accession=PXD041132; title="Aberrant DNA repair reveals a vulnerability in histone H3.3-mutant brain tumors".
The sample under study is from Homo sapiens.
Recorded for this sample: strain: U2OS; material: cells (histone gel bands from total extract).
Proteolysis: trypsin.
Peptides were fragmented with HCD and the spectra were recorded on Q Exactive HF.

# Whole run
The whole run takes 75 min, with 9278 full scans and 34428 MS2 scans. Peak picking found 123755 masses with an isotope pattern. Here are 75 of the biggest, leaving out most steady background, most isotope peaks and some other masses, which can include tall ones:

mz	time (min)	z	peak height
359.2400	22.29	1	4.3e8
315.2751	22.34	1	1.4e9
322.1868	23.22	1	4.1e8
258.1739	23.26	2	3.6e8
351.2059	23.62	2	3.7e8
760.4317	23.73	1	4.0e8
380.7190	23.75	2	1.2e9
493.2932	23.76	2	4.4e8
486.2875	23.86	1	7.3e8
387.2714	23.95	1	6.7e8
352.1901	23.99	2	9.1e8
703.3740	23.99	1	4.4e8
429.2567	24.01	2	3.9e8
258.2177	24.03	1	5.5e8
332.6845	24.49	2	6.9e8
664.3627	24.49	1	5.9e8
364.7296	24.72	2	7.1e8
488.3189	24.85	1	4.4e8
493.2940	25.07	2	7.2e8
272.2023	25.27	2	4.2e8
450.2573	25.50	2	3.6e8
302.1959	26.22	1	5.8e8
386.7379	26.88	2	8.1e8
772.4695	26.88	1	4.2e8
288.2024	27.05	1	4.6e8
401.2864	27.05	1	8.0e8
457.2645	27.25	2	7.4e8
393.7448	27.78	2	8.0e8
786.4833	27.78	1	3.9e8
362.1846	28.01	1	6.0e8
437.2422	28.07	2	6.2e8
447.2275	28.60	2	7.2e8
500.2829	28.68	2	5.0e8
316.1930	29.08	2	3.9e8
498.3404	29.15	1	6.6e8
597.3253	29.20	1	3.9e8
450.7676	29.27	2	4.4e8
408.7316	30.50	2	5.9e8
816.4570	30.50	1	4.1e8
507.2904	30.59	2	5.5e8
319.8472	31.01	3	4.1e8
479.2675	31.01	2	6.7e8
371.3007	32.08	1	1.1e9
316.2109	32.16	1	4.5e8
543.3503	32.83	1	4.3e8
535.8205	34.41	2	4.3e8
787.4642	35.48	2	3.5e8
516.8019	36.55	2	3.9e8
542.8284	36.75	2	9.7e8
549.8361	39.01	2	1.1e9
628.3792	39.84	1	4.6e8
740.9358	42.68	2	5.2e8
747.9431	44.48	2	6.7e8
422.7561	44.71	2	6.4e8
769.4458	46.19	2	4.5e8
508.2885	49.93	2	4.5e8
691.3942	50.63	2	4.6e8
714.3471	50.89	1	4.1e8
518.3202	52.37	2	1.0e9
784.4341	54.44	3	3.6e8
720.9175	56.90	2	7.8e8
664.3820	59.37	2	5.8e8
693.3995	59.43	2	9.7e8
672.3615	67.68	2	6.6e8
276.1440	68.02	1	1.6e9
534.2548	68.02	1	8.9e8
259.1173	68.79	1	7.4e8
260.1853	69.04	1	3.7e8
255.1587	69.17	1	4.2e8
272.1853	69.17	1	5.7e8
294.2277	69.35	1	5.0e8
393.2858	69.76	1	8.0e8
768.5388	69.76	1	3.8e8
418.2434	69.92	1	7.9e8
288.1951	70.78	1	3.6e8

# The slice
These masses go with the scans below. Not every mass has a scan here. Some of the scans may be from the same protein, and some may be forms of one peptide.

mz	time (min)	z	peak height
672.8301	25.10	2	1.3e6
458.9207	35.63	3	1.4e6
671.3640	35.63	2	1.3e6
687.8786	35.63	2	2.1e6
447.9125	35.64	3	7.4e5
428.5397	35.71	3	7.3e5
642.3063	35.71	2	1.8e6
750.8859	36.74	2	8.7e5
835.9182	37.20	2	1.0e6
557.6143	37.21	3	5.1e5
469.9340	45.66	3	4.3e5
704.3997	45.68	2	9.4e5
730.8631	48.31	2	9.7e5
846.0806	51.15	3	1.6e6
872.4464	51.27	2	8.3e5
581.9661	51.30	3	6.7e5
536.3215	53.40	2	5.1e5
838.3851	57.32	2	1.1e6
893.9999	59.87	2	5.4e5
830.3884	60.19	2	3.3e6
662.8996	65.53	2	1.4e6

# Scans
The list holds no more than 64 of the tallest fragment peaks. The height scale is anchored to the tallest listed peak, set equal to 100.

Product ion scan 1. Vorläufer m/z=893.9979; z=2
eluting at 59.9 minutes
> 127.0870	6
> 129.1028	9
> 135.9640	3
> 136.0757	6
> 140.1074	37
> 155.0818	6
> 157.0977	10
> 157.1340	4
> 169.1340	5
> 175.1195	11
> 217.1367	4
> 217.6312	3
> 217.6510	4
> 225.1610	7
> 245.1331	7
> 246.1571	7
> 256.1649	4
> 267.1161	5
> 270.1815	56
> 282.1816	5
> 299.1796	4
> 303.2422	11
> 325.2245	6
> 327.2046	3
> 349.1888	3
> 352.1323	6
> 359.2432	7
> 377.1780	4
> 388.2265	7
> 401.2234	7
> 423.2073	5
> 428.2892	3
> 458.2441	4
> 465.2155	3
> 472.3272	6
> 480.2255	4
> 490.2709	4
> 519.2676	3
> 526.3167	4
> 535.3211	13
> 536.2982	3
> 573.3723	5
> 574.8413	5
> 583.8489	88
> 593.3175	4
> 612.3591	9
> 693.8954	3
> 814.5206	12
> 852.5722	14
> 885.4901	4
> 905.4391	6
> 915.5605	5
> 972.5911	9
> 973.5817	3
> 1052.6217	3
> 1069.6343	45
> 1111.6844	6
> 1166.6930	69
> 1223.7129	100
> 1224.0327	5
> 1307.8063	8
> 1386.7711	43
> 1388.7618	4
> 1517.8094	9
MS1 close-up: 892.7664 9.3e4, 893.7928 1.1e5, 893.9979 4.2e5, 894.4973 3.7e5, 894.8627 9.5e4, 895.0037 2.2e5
Fragment matches: GP-CO internal (127.0870); a2+ (129.1028); Y immonium (136.0757); GP internal (155.0818); b2+ (157.0977); y1+ (175.1195); LM-CO internal (217.1367); LM internal (245.1331); y2+ (246.1571); b3+ (270.1815); MYG internal (352.1323); y3+ (359.2432); b4+ (401.2234); LMYG internal (465.2155); y4+ (472.3272); y10-H2O++ (526.3167); y10++ (535.3211); y5+ (573.3723); y11-H2O++ (574.8413); y11++ (583.8489); y12++ (612.3591); y13++ (693.8954); y7+ (814.5206); precursor-NH3++ (885.4901); y8+ (915.5605); y9+ (972.5911); y10-NH3+ (1052.6217); y10+ (1069.6343); y11+ (1166.6930); y12+ (1223.7129); y13+ (1386.7711); y14+ (1517.8094)
Plausible peptides:
1) GVLMYGPPGTGK[Propionyl]TLLAR: 0.90
Source protein: 26S proteasome regulatory subunit 6A (PSMC3, P17980)

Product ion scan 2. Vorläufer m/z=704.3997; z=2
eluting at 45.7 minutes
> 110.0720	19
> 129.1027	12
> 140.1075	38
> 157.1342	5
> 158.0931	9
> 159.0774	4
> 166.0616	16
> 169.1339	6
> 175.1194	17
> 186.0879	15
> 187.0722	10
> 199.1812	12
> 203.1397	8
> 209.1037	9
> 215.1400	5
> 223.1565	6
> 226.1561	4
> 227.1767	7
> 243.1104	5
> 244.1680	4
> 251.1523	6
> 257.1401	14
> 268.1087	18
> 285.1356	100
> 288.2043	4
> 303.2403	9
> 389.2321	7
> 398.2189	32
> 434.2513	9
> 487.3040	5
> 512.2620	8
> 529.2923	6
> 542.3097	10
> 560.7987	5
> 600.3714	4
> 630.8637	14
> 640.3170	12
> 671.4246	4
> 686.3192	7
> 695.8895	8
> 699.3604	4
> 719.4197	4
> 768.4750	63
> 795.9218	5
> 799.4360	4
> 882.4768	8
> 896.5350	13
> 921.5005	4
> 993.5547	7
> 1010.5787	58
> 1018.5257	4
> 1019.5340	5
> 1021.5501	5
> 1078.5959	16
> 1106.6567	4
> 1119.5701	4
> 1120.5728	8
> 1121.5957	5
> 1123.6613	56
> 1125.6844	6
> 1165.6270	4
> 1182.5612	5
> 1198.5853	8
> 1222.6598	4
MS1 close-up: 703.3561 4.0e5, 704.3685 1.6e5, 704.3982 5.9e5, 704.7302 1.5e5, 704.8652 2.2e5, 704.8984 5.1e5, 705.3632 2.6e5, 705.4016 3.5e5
Fragment matches: H immonium (110.0720); y1-NH3+ (158.0931); y1+ (175.1194); HI-CO internal (223.1565); NQ internal (243.1104); HI internal (251.1523); a2+ (257.1401); b2+ (285.1356); b3+ (398.2189); y3+ (487.3040); b4+ (512.2620); y10++ (630.8637); b5+ (640.3170); y5+ (671.4246); precursor-NH3++ (695.8895); y6+ (768.4750); y7+ (896.5350); b8+ (921.5005); y8-NH3+ (993.5547); y8+ (1010.5787); y9+ (1123.6613)
Plausible peptides:
1) FHINQPALK[Propionyl]QR: 0.90
Source protein: Outer mitochondrial transmembrane helix translocase (ATAD1, Q8NBU5)

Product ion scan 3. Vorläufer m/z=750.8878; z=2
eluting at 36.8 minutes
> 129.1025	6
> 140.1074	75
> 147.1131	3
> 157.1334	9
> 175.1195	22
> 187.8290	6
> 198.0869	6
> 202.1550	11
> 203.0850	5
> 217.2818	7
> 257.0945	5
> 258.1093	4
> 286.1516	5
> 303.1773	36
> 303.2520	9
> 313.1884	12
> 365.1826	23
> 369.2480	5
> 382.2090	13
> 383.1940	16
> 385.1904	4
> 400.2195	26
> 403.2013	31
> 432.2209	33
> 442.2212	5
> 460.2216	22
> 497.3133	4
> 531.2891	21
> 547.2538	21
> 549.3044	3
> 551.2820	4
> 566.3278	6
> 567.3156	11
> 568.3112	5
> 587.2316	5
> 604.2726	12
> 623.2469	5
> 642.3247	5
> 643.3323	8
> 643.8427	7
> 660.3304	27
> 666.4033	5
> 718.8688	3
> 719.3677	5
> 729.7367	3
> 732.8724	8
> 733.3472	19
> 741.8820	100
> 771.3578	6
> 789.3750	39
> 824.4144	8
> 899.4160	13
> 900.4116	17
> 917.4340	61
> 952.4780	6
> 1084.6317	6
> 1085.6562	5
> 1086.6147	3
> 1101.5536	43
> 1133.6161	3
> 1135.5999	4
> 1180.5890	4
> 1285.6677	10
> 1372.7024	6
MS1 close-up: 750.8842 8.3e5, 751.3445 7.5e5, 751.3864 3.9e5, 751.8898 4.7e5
Fragment matches: y1+ (175.1195); b2-H2O+ (198.0869); QE internal (258.1093); y2-NH3+ (286.1516); y2+ (303.1773); K[Propionyl]Q internal (313.1884); K[Propionyl]K[Propionyl] internal (369.2480); b3-H2O+ (382.2090); b3-NH3+ (383.1940); b3+ (400.2195); y3+ (432.2209); y4+ (531.2891); y8++ (551.2820); b4-H2O+ (566.3278); b4-NH3+ (567.3156); y5-H2O+ (642.3247); y5+ (660.3304); precursor-H2O++ (741.8820); y6-H2O+ (771.3578); y6+ (789.3750); b6-NH3+ (824.4144); y7-H2O+ (899.4160); y7-NH3+ (900.4116); y7+ (917.4340); b7-H2O+ (952.4780); y8+ (1101.5536); b9-H2O+ (1180.5890); y9+ (1285.6677); y10+ (1372.7024)
Plausible peptides:
1) QSK[Propionyl]K[Propionyl]QEEVEQR: 0.90
Source protein: Protein preY, mitochondrial (PYURF, Q96I23)

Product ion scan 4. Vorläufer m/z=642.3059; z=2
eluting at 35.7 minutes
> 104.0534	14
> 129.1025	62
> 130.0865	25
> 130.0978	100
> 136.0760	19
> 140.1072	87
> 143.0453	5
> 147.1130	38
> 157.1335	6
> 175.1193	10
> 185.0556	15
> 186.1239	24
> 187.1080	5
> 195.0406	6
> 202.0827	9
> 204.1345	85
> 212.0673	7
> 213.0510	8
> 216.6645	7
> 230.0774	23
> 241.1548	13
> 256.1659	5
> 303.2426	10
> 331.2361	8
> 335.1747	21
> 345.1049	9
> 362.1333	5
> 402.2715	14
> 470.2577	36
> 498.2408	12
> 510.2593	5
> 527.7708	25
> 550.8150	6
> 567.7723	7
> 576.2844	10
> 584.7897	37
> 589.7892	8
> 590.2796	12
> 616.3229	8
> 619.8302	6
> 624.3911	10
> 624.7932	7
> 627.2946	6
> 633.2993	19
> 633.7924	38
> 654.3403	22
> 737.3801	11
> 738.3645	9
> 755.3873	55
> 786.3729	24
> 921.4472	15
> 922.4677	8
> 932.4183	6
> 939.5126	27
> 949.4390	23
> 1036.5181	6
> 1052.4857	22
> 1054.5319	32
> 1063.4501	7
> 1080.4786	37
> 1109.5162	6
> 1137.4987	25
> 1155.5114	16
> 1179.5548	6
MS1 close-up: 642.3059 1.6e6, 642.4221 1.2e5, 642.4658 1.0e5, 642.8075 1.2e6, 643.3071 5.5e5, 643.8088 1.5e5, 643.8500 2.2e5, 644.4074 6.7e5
Fragment matches: M immonium (104.0534); y1-H2O+ (129.1025); y1-NH3+ (130.0865); Y immonium (136.0760); y1+ (147.1130); y2-H2O+ (186.1239); y2-NH3+ (187.1080); a2+ (202.0827); y2+ (204.1345); b2-H2O+ (212.0673); b2-NH3+ (213.0510); b2+ (230.0774); y3+ (335.1747); b3+ (345.1049); y7++ (470.2577); y4+ (498.2408); y8++ (527.7708); y9-NH3++ (576.2844); y9++ (584.7897); precursor-H2O++ (633.2993); precursor-NH3++ (633.7924); y5+ (654.3403); y6-H2O+ (737.3801); y6-NH3+ (738.3645); y6+ (755.3873); b6+ (786.3729); a7+ (921.4472); b7-NH3+ (932.4183); y7+ (939.5126); b7+ (949.4390); y8-H2O+ (1036.5181); a8+ (1052.4857); y8+ (1054.5319); b8-NH3+ (1063.4501); b8+ (1080.4786); b9+ (1137.4987)
Plausible peptides:
1) DNDK[Propionyl]TRYMGK: 0.90
Source protein: Alpha-enolase (ENO1, P06733)

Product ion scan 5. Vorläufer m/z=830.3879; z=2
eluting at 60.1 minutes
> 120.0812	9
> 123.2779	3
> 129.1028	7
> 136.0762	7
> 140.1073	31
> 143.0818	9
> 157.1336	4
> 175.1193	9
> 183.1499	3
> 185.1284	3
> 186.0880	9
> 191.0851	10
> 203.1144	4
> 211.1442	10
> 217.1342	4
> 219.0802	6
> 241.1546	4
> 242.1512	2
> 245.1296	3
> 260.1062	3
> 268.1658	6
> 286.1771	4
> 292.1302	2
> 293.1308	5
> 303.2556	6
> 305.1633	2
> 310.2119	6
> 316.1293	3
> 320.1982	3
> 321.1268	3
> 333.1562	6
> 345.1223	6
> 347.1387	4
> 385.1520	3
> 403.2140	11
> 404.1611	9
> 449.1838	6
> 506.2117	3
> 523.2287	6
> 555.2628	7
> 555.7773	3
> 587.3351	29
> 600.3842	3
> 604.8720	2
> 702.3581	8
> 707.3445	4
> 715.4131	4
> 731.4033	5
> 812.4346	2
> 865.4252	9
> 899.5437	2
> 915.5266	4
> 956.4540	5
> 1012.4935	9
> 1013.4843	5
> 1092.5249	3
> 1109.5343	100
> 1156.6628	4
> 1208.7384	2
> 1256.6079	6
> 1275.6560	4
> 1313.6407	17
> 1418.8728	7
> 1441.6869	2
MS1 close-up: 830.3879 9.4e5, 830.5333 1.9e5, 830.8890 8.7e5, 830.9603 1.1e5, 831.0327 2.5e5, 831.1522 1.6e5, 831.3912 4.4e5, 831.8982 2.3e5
Fragment matches: F immonium (120.0812); Y immonium (136.0762); y1+ (175.1193); QG internal (186.0880); a2+ (191.0851); FP-CO internal (217.1342); b2+ (219.0802); FP internal (245.1296); MQ internal (260.1062); QGF internal (333.1562); b3+ (347.1387); y3+ (403.2140); b4+ (404.1611); FPFY internal (555.2628); y4+ (587.3351); y5+ (702.3581); PFYDK[Propionyl] internal (707.3445); y6+ (865.4252); y7+ (1012.4935); y8-NH3+ (1092.5249); y9+ (1256.6079); y10+ (1313.6407); y11+ (1441.6869)
Plausible peptides:
1) SMQGFPFYDK[Propionyl]PMR: 0.90
Source protein: U1 small nuclear ribonucleoprotein A (SNRPA, P09012)

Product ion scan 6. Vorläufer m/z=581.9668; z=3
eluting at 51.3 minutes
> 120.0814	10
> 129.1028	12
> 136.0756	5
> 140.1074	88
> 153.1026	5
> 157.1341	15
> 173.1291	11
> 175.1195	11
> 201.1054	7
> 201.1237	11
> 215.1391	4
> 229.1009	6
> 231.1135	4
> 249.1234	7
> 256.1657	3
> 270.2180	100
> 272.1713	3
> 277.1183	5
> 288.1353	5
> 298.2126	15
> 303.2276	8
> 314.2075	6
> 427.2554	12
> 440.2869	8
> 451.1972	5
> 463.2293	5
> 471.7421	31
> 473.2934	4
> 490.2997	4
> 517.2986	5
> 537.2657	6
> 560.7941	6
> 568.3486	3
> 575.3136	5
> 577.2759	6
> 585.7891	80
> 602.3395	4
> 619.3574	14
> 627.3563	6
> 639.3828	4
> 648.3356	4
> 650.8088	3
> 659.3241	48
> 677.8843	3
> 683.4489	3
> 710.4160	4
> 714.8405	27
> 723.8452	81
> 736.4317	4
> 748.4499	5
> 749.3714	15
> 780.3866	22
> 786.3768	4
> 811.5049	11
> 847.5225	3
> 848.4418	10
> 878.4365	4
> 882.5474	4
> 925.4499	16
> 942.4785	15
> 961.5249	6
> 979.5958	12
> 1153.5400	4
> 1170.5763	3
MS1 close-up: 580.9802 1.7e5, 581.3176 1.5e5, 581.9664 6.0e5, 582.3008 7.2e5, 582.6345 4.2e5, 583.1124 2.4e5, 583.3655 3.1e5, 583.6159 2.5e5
Fragment matches: F immonium (120.0814); a1+ (157.1341); y1+ (175.1195); PM-CO internal (201.1054); PM internal (229.1009); EF-CO internal (249.1234); a2+ (270.2180); EF internal (277.1183); b2+ (298.2126); b3+ (427.2554); y8-NH3++ (463.2293); y8++ (471.7421); y4+ (473.2934); y9++ (537.2657); y10-NH3++ (577.2759); y10++ (585.7891); y5+ (602.3395); y11-NH3++ (650.8088); y11++ (659.3241); y12-H2O++ (714.8405); y12++ (723.8452); y13++ (780.3866); y8-NH3+ (925.4499); y8+ (942.4785); y10-NH3+ (1153.5400); y10+ (1170.5763)
Plausible peptides:
1) K[Propionyl]IEFPMPNEEARAR: 0.90
Source protein: 26S proteasome regulatory subunit 6A (PSMC3, P17980)

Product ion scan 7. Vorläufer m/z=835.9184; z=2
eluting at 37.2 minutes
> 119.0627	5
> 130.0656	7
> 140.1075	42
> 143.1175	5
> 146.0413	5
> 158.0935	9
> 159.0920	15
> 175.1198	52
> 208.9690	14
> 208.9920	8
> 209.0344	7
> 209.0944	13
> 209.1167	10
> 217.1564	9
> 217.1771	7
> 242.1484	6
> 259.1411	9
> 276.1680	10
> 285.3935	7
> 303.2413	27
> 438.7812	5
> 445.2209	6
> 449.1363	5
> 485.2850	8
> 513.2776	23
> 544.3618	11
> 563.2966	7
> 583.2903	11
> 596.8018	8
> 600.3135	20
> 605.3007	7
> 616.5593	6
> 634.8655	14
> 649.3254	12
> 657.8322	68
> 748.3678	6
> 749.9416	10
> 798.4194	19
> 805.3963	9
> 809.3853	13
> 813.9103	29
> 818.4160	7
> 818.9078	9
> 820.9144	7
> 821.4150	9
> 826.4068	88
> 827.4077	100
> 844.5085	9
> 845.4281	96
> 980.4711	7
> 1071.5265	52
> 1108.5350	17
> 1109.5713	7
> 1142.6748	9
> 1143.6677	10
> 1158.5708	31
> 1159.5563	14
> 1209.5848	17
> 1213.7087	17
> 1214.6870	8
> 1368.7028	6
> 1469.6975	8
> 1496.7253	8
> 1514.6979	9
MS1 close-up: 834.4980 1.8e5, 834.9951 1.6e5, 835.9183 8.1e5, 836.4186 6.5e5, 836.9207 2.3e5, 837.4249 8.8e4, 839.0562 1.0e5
Fragment matches: y1-NH3+ (158.0935); W immonium (159.0920); y1+ (175.1198); b2+ (242.1484); y2-NH3+ (259.1411); y2+ (276.1680); y3-NH3+ (445.2209); a4+ (485.2850); b4+ (513.2776); y4+ (563.2966); b5-NH3+ (583.2903); b5+ (600.3135); b11++ (605.3007); y11-NH3++ (649.3254); y11++ (657.8322); y6+ (748.3678); b7-NH3+ (809.3853); b7+ (826.4068); precursor-NH3++ (827.4077); y7+ (845.4281); b9+ (980.4711); y9+ (1071.5265); b10+ (1108.5350); y10+ (1158.5708); b11+ (1209.5848); y13-NH3+ (1469.6975); b13+ (1496.7253)
Plausible peptides:
1) K[Propionyl]GDRSPEPGQTWTR: 0.85
2) [Propionyl]-KGDRSPEPGQTWTR: 0.05
Source protein: Neuroblast differentiation-associated protein AHNAK (AHNAK, Q09666)

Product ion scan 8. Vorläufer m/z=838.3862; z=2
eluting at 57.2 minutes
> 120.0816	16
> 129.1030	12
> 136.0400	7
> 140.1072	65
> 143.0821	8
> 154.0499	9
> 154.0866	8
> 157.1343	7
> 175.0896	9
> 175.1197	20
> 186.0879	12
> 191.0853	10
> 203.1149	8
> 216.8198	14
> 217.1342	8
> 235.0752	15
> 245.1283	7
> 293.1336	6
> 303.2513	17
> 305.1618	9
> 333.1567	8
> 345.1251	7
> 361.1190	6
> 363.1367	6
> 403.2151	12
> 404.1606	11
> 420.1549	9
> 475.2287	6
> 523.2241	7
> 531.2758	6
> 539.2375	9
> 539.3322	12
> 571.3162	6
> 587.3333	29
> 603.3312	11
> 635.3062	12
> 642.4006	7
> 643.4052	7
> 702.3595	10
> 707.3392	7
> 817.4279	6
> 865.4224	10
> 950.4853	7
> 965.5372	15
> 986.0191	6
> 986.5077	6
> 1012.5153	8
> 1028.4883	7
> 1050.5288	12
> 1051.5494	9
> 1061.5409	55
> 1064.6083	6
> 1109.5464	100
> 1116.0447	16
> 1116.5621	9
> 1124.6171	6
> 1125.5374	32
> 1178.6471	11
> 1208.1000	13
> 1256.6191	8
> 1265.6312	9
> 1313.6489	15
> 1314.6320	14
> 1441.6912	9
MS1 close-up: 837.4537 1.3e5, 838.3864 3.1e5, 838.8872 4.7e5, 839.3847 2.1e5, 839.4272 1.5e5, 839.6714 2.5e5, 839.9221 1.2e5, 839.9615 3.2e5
Relative to scan 5, this peptide measures about 16.00 Da heavier. Recurring here: scan 5's y1+, y3+, y4+, y5+, y6+, y9+, y10+ and y11+. Moved by the same mass: scan 5's b2+ to 235.0752, b3+ to 363.1367, b4+ to 420.1549.
Fragment matches: F immonium (120.0816); y1+ (175.1197); b2+ (235.0752); QGF internal (333.1567); b3-H2O+ (345.1251); b3+ (363.1367); y3+ (403.2151); b4+ (420.1549); y4+ (587.3333); y5+ (702.3595); PFYDK[Propionyl] internal (707.3392); y6+ (865.4224); y8+ (1109.5464); y9+ (1256.6191); y10+ (1313.6489); y11+ (1441.6912)
Plausible peptides:
1) SM[Oxidation]QGFPFYDK[Propionyl]PMR: 0.90
Source protein: U1 small nuclear ribonucleoprotein A (SNRPA, P09012)

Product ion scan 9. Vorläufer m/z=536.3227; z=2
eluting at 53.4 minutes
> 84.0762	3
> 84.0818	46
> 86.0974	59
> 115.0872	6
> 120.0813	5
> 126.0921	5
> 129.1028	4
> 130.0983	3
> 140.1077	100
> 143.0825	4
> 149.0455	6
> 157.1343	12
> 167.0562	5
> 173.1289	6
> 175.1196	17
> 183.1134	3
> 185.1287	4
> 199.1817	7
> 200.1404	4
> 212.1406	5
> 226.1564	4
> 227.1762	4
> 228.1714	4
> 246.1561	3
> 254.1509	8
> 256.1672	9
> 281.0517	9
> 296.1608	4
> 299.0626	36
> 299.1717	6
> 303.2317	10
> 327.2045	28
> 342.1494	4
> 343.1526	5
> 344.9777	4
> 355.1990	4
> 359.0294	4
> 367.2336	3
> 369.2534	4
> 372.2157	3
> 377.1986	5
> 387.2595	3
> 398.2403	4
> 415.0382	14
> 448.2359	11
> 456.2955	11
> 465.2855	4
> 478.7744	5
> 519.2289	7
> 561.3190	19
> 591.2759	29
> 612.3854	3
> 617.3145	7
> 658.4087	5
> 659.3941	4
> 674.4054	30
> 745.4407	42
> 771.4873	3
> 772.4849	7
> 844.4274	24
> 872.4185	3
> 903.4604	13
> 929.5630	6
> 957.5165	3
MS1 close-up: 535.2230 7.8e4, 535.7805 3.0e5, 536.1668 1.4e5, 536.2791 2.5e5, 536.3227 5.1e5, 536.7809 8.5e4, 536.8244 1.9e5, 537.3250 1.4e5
Fragment matches: L/I immonium (86.0974); a2+ (115.0872); b2+ (143.0825); y1+ (175.1196); y2+ (246.1561); b5++ (256.1672); b3+ (327.2045); K[Propionyl]AL internal (369.2534); y3+ (377.1986); b4+ (398.2403); y4+ (448.2359); y8++ (465.2855); y5+ (561.3190); y6+ (674.4054); y7+ (745.4407); y8+ (929.5630)
Plausible peptides:
1) AAK[Propionyl]ALLAMAR: 0.90
Source protein: AT-rich interactive domain-containing protein 1B (ARID1B, Q8NFD5)

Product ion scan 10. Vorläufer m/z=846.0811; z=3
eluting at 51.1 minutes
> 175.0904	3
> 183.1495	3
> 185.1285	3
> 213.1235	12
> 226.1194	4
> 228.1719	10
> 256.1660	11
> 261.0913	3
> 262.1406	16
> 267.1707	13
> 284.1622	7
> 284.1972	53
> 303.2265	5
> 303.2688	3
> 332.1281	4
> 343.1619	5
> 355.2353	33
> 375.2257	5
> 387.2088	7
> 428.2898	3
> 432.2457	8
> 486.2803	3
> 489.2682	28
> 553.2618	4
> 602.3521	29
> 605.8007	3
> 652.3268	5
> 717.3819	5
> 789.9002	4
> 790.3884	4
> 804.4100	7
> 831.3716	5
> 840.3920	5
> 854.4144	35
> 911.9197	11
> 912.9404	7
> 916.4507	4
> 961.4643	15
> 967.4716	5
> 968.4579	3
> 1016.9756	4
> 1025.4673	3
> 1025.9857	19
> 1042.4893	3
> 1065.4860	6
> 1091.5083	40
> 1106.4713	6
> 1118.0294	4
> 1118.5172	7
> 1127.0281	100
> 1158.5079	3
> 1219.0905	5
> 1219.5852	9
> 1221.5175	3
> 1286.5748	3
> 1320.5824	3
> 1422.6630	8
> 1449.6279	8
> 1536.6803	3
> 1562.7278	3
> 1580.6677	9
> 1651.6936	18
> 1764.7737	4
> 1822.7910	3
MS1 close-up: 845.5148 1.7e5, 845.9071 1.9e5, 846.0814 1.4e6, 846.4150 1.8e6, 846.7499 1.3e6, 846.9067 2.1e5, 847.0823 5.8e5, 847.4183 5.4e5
Fragment matches: K[Propionyl]A-CO internal (228.1719); K[Propionyl]A internal (256.1660); ME internal (261.0913); y2+ (262.1406); b2-NH3+ (267.1707); b2+ (284.1972); AME internal (332.1281); DIGG internal (343.1619); b3+ (355.2353); y3+ (375.2257); K[Propionyl]AM internal (387.2088); y4+ (432.2457); b4+ (486.2803); y5+ (489.2682); y6+ (602.3521); y7+ (717.3819); y14++ (789.9002); y8+ (804.4100); y15++ (854.4144); y16++ (911.9197); y17++ (961.4643); y9+ (967.4716); y18-H2O++ (1016.9756); y18++ (1025.9857); y19++ (1091.5083); y20-H2O++ (1118.0294); y20-NH3++ (1118.5172); y20++ (1127.0281); y21++ (1219.0905); y21++ isotope (1219.5852); y13+ (1422.6630)
Plausible peptides:
1) VK[Propionyl]AMEVDERPTEQYSDIGGLDK: 0.90
Source protein: 26S proteasome regulatory subunit 6A (PSMC3, P17980)

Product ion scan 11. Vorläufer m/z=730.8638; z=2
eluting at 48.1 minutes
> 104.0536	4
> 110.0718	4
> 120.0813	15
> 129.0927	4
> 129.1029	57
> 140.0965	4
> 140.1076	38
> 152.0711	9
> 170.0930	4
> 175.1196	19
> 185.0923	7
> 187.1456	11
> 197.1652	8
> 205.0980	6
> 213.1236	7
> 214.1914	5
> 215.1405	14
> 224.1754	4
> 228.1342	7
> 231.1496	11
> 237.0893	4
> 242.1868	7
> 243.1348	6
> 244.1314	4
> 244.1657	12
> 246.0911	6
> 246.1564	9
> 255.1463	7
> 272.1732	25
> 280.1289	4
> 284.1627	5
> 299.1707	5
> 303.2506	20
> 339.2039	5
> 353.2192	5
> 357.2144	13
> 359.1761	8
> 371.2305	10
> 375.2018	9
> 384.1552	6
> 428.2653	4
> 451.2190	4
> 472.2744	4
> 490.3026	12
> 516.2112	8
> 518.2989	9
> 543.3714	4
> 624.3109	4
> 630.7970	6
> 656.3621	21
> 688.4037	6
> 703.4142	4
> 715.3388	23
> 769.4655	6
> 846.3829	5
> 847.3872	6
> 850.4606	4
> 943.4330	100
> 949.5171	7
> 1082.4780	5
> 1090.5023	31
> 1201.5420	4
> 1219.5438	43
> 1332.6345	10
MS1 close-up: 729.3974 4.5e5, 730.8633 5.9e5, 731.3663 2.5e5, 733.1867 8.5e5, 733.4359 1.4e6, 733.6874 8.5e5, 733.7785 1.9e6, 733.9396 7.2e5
Fragment matches: M immonium (104.0536); F immonium (120.0813); y1+ (175.1196); a2+ (214.1914); IE-CO internal (215.1405); b2-H2O+ (224.1754); b2+ (242.1868); IE internal (243.1348); y2+ (246.1564); b3-H2O+ (353.2192); b3+ (371.2305); y3+ (375.2018); a4+ (490.3026); b4+ (518.2989); y6+ (715.3388); y7+ (846.3829); y8+ (943.4330); y9+ (1090.5023); y10-H2O+ (1201.5420); y10+ (1219.5438); y11+ (1332.6345)
Plausible peptides:
1) KIEFPMPNEEAR: 0.99
Source protein: 26S proteasome regulatory subunit 6A (PSMC3, P17980)

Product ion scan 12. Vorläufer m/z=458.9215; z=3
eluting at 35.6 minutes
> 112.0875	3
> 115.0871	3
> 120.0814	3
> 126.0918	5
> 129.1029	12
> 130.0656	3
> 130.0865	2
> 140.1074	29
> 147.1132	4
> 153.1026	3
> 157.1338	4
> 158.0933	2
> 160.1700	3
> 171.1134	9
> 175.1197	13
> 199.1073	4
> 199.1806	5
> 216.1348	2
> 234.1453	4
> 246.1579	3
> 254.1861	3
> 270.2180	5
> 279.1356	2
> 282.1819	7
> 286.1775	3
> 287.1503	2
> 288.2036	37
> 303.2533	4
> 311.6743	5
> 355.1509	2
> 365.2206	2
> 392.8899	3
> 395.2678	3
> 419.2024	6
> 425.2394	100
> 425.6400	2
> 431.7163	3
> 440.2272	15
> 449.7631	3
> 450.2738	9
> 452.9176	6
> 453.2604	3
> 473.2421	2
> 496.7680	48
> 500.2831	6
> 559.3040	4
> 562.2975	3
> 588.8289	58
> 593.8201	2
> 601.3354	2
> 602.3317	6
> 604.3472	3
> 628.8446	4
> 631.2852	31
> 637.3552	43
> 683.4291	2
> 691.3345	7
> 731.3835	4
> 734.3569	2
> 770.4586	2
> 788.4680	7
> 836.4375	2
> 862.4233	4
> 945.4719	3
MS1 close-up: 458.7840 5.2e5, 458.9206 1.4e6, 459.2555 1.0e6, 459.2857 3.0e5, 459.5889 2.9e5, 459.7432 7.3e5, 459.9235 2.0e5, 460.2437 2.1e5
Fragment matches: R-NH3 immonium (112.0875); y1-NH3+ (158.0933); a2+ (171.1134); y1+ (175.1197); b2+ (199.1073); y4++ (311.6743); b3-H2O+ (365.2206); y8+++ (392.8899); PK[Propionyl]I internal (395.2678); y9+++ (425.2394); y6-NH3++ (431.7163); y6++ (440.2272); precursor-H2O+++ (452.9176); y7++ (496.7680); y8++ (588.8289); y9-NH3++ (628.8446); y9++ (637.3552); y5-NH3+ (734.3569); y6-NH3+ (862.4233)
Plausible peptides:
1) TPK[Propionyl]IQEQYRR: 0.90
Source protein: Ferrochelatase, mitochondrial (FECH, P22830)

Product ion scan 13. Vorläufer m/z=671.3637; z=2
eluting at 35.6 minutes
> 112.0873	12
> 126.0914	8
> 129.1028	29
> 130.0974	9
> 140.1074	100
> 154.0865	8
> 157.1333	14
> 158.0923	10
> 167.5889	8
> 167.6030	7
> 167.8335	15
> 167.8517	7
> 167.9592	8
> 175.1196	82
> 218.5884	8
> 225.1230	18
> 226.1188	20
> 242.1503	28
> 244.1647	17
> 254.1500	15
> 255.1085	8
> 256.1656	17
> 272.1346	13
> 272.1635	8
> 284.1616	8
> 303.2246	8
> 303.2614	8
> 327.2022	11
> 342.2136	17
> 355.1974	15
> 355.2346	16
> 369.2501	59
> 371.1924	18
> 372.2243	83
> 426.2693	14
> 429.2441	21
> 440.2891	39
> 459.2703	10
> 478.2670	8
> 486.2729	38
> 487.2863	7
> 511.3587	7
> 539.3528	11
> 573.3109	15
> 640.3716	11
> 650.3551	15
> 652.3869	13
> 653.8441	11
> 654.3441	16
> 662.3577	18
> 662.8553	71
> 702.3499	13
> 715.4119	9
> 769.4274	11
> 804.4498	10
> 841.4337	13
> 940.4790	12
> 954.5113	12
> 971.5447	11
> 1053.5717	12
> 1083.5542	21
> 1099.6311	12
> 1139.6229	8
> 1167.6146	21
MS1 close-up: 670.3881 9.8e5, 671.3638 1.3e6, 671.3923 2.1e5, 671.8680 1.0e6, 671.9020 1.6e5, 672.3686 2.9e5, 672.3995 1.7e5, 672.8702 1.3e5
Fragment matches: R-NH3 immonium (112.0873); y1-NH3+ (158.0923); y1+ (175.1196); b2-NH3+ (225.1230); b2+ (242.1503); y2-NH3+ (272.1346); b3+ (371.1924); y4+ (459.2703); y8++ (486.2729); y5+ (573.3109); b5+ (640.3716); precursor-H2O++ (662.3577); precursor-NH3++ (662.8553); y6+ (702.3499); b6+ (769.4274); y7-NH3+ (841.4337); b8+ (940.4790); y8-NH3+ (954.5113); y8+ (971.5447); b9+ (1053.5717); y9-NH3+ (1083.5542); a10+ (1139.6229); b10+ (1167.6146)
Plausible peptides:
1) GK[Propionyl]ELRENGINR: 0.90
Source protein: Deoxyhypusine synthase (DHPS, P49366)

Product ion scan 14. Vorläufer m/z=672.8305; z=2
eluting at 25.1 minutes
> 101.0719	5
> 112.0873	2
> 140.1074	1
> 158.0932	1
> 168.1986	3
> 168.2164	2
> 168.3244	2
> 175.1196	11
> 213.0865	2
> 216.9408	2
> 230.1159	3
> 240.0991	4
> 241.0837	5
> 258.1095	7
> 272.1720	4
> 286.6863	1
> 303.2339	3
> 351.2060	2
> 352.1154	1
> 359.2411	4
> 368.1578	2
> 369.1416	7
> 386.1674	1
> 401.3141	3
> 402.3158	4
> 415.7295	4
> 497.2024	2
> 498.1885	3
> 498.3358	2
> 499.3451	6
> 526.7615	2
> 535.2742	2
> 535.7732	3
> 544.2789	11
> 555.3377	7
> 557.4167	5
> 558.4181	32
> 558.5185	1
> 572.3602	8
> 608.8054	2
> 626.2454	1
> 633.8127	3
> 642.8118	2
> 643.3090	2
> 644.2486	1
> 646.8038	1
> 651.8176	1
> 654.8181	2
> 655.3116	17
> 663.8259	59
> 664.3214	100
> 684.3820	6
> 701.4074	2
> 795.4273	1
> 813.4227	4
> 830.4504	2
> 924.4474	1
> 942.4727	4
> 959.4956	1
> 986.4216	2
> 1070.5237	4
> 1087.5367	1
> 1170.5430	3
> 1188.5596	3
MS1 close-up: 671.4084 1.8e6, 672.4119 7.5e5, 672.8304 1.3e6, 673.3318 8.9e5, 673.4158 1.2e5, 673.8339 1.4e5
Fragment matches: a1+ (101.0719); R-NH3 immonium (112.0873); y1-NH3+ (158.0932); y1+ (175.1196); a2+ (230.1159); b2-H2O+ (240.0991); b2-NH3+ (241.0837); b2+ (258.1095); y5++ (351.2060); y2+ (359.2411); b3-H2O+ (368.1578); b3-NH3+ (369.1416); b3+ (386.1674); y6++ (415.7295); b4-H2O+ (497.2024); b4-NH3+ (498.1885); y8-H2O++ (535.2742); y8-NH3++ (535.7732); y8++ (544.2789); y4-NH3+ (555.3377); y4+ (572.3602); y9++ (608.8054); b5-H2O+ (626.2454); b5+ (644.2486); precursor-H2O++ (663.8259); precursor-NH3++ (664.3214); y5-NH3+ (684.3820); y5+ (701.4074); y6-NH3+ (813.4227); y6+ (830.4504); y7-NH3+ (942.4727); y7+ (959.4956); b8+ (986.4216); y8-NH3+ (1070.5237); b9+ (1170.5430)
Plausible peptides:
1) QEQEEEGRK[Propionyl]R: 0.90
Source protein: Cytosolic acyl coenzyme A thioester hydrolase (ACOT7, O00154)

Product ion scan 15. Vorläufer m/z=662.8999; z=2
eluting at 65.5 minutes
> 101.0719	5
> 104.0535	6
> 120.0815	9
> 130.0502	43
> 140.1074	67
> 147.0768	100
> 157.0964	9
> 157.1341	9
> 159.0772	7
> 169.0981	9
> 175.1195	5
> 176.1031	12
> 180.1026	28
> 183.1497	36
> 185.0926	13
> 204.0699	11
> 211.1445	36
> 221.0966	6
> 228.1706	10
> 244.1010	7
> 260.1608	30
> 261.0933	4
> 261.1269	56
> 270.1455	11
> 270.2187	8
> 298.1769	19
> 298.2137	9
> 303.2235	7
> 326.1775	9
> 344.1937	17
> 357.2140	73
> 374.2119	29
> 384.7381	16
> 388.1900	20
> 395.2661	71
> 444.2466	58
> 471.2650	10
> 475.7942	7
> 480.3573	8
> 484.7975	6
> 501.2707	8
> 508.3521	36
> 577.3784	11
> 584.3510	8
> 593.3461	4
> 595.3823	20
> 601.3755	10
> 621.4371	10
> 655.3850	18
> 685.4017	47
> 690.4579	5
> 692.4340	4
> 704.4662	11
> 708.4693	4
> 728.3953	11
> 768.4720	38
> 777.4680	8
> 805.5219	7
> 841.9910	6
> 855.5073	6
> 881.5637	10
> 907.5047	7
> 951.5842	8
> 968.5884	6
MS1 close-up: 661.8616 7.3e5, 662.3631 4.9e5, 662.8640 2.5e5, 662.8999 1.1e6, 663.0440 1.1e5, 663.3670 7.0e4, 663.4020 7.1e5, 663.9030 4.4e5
Fragment matches: Q immonium (101.0719); M immonium (104.0535); y1-NH3+ (130.0502); y1+ (147.0768); SP-CO internal (157.0964); IP-CO internal (183.1497); SP internal (185.0926); IP internal (211.1445); y2+ (260.1608); b2+ (261.1269); LK[Propionyl]-CO internal (270.2187); ISP internal (298.1769); LK[Propionyl] internal (298.2137); y3+ (357.2140); b3+ (374.2119); b6++ (384.7381); PLK[Propionyl] internal (395.2661); y4+ (444.2466); b4+ (471.2650); b8-H2O++ (475.7942); b8++ (484.7975); IPLK[Propionyl] internal (508.3521); b5+ (584.3510); PLK[Propionyl]IS internal (595.3823); PLK[Propionyl]ISP internal (692.4340); b6+ (768.4720); b7+ (881.5637); y8+ (951.5842); b8+ (968.5884)
Plausible peptides:
1) IM[Oxidation]IPLK[Propionyl]ISPLQ: 0.90
Source protein: Protein NipSnap homolog 1 (NIPSNAP1, Q9BPW8)

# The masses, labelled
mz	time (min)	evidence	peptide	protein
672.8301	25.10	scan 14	QEQEEEGRK[Propionyl]R	ACOT7
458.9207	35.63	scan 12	TPK[Propionyl]IQEQYRR	FECH
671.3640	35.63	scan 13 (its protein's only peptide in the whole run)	GK[Propionyl]ELRENGINR	DHPS (rests on one peptide)
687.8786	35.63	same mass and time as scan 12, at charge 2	TPK[Propionyl]IQEQYRR	FECH
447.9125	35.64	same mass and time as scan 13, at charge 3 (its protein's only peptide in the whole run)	GK[Propionyl]ELRENGINR	DHPS (rests on one peptide)
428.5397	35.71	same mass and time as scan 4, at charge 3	DNDK[Propionyl]TRYMGK	ENO1
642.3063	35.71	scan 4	DNDK[Propionyl]TRYMGK	ENO1
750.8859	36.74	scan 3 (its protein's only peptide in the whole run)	QSK[Propionyl]K[Propionyl]QEEVEQR	PYURF (rests on one peptide)
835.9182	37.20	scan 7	K[Propionyl]GDRSPEPGQTWTR (site uncertain)	AHNAK
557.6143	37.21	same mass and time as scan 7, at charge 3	K[Propionyl]GDRSPEPGQTWTR (site uncertain)	AHNAK
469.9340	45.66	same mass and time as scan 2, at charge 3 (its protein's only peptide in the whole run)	FHINQPALK[Propionyl]QR	ATAD1 (rests on one peptide)
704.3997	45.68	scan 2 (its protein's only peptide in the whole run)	FHINQPALK[Propionyl]QR	ATAD1 (rests on one peptide)
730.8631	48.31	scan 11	KIEFPMPNEEAR	PSMC3
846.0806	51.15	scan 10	VK[Propionyl]AMEVDERPTEQYSDIGGLDK	PSMC3
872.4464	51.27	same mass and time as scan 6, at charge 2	K[Propionyl]IEFPMPNEEARAR	PSMC3
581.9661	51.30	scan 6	K[Propionyl]IEFPMPNEEARAR	PSMC3
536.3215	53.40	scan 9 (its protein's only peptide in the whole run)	AAK[Propionyl]ALLAMAR	ARID1B (rests on one peptide)
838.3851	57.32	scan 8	SM[Oxidation]QGFPFYDK[Propionyl]PMR	SNRPA
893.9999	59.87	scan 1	GVLMYGPPGTGK[Propionyl]TLLAR	PSMC3
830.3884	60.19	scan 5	SMQGFPFYDK[Propionyl]PMR	SNRPA
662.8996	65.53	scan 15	IM[Oxidation]IPLK[Propionyl]ISPLQ	NIPSNAP1

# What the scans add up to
- Scans 1, 6, 10 and 11: 4 peptides of 26S proteasome regulatory subunit 6A (PSMC3, P17980). These scans cover residues 172-193, 222-238 and 351-364 of its 439 residues.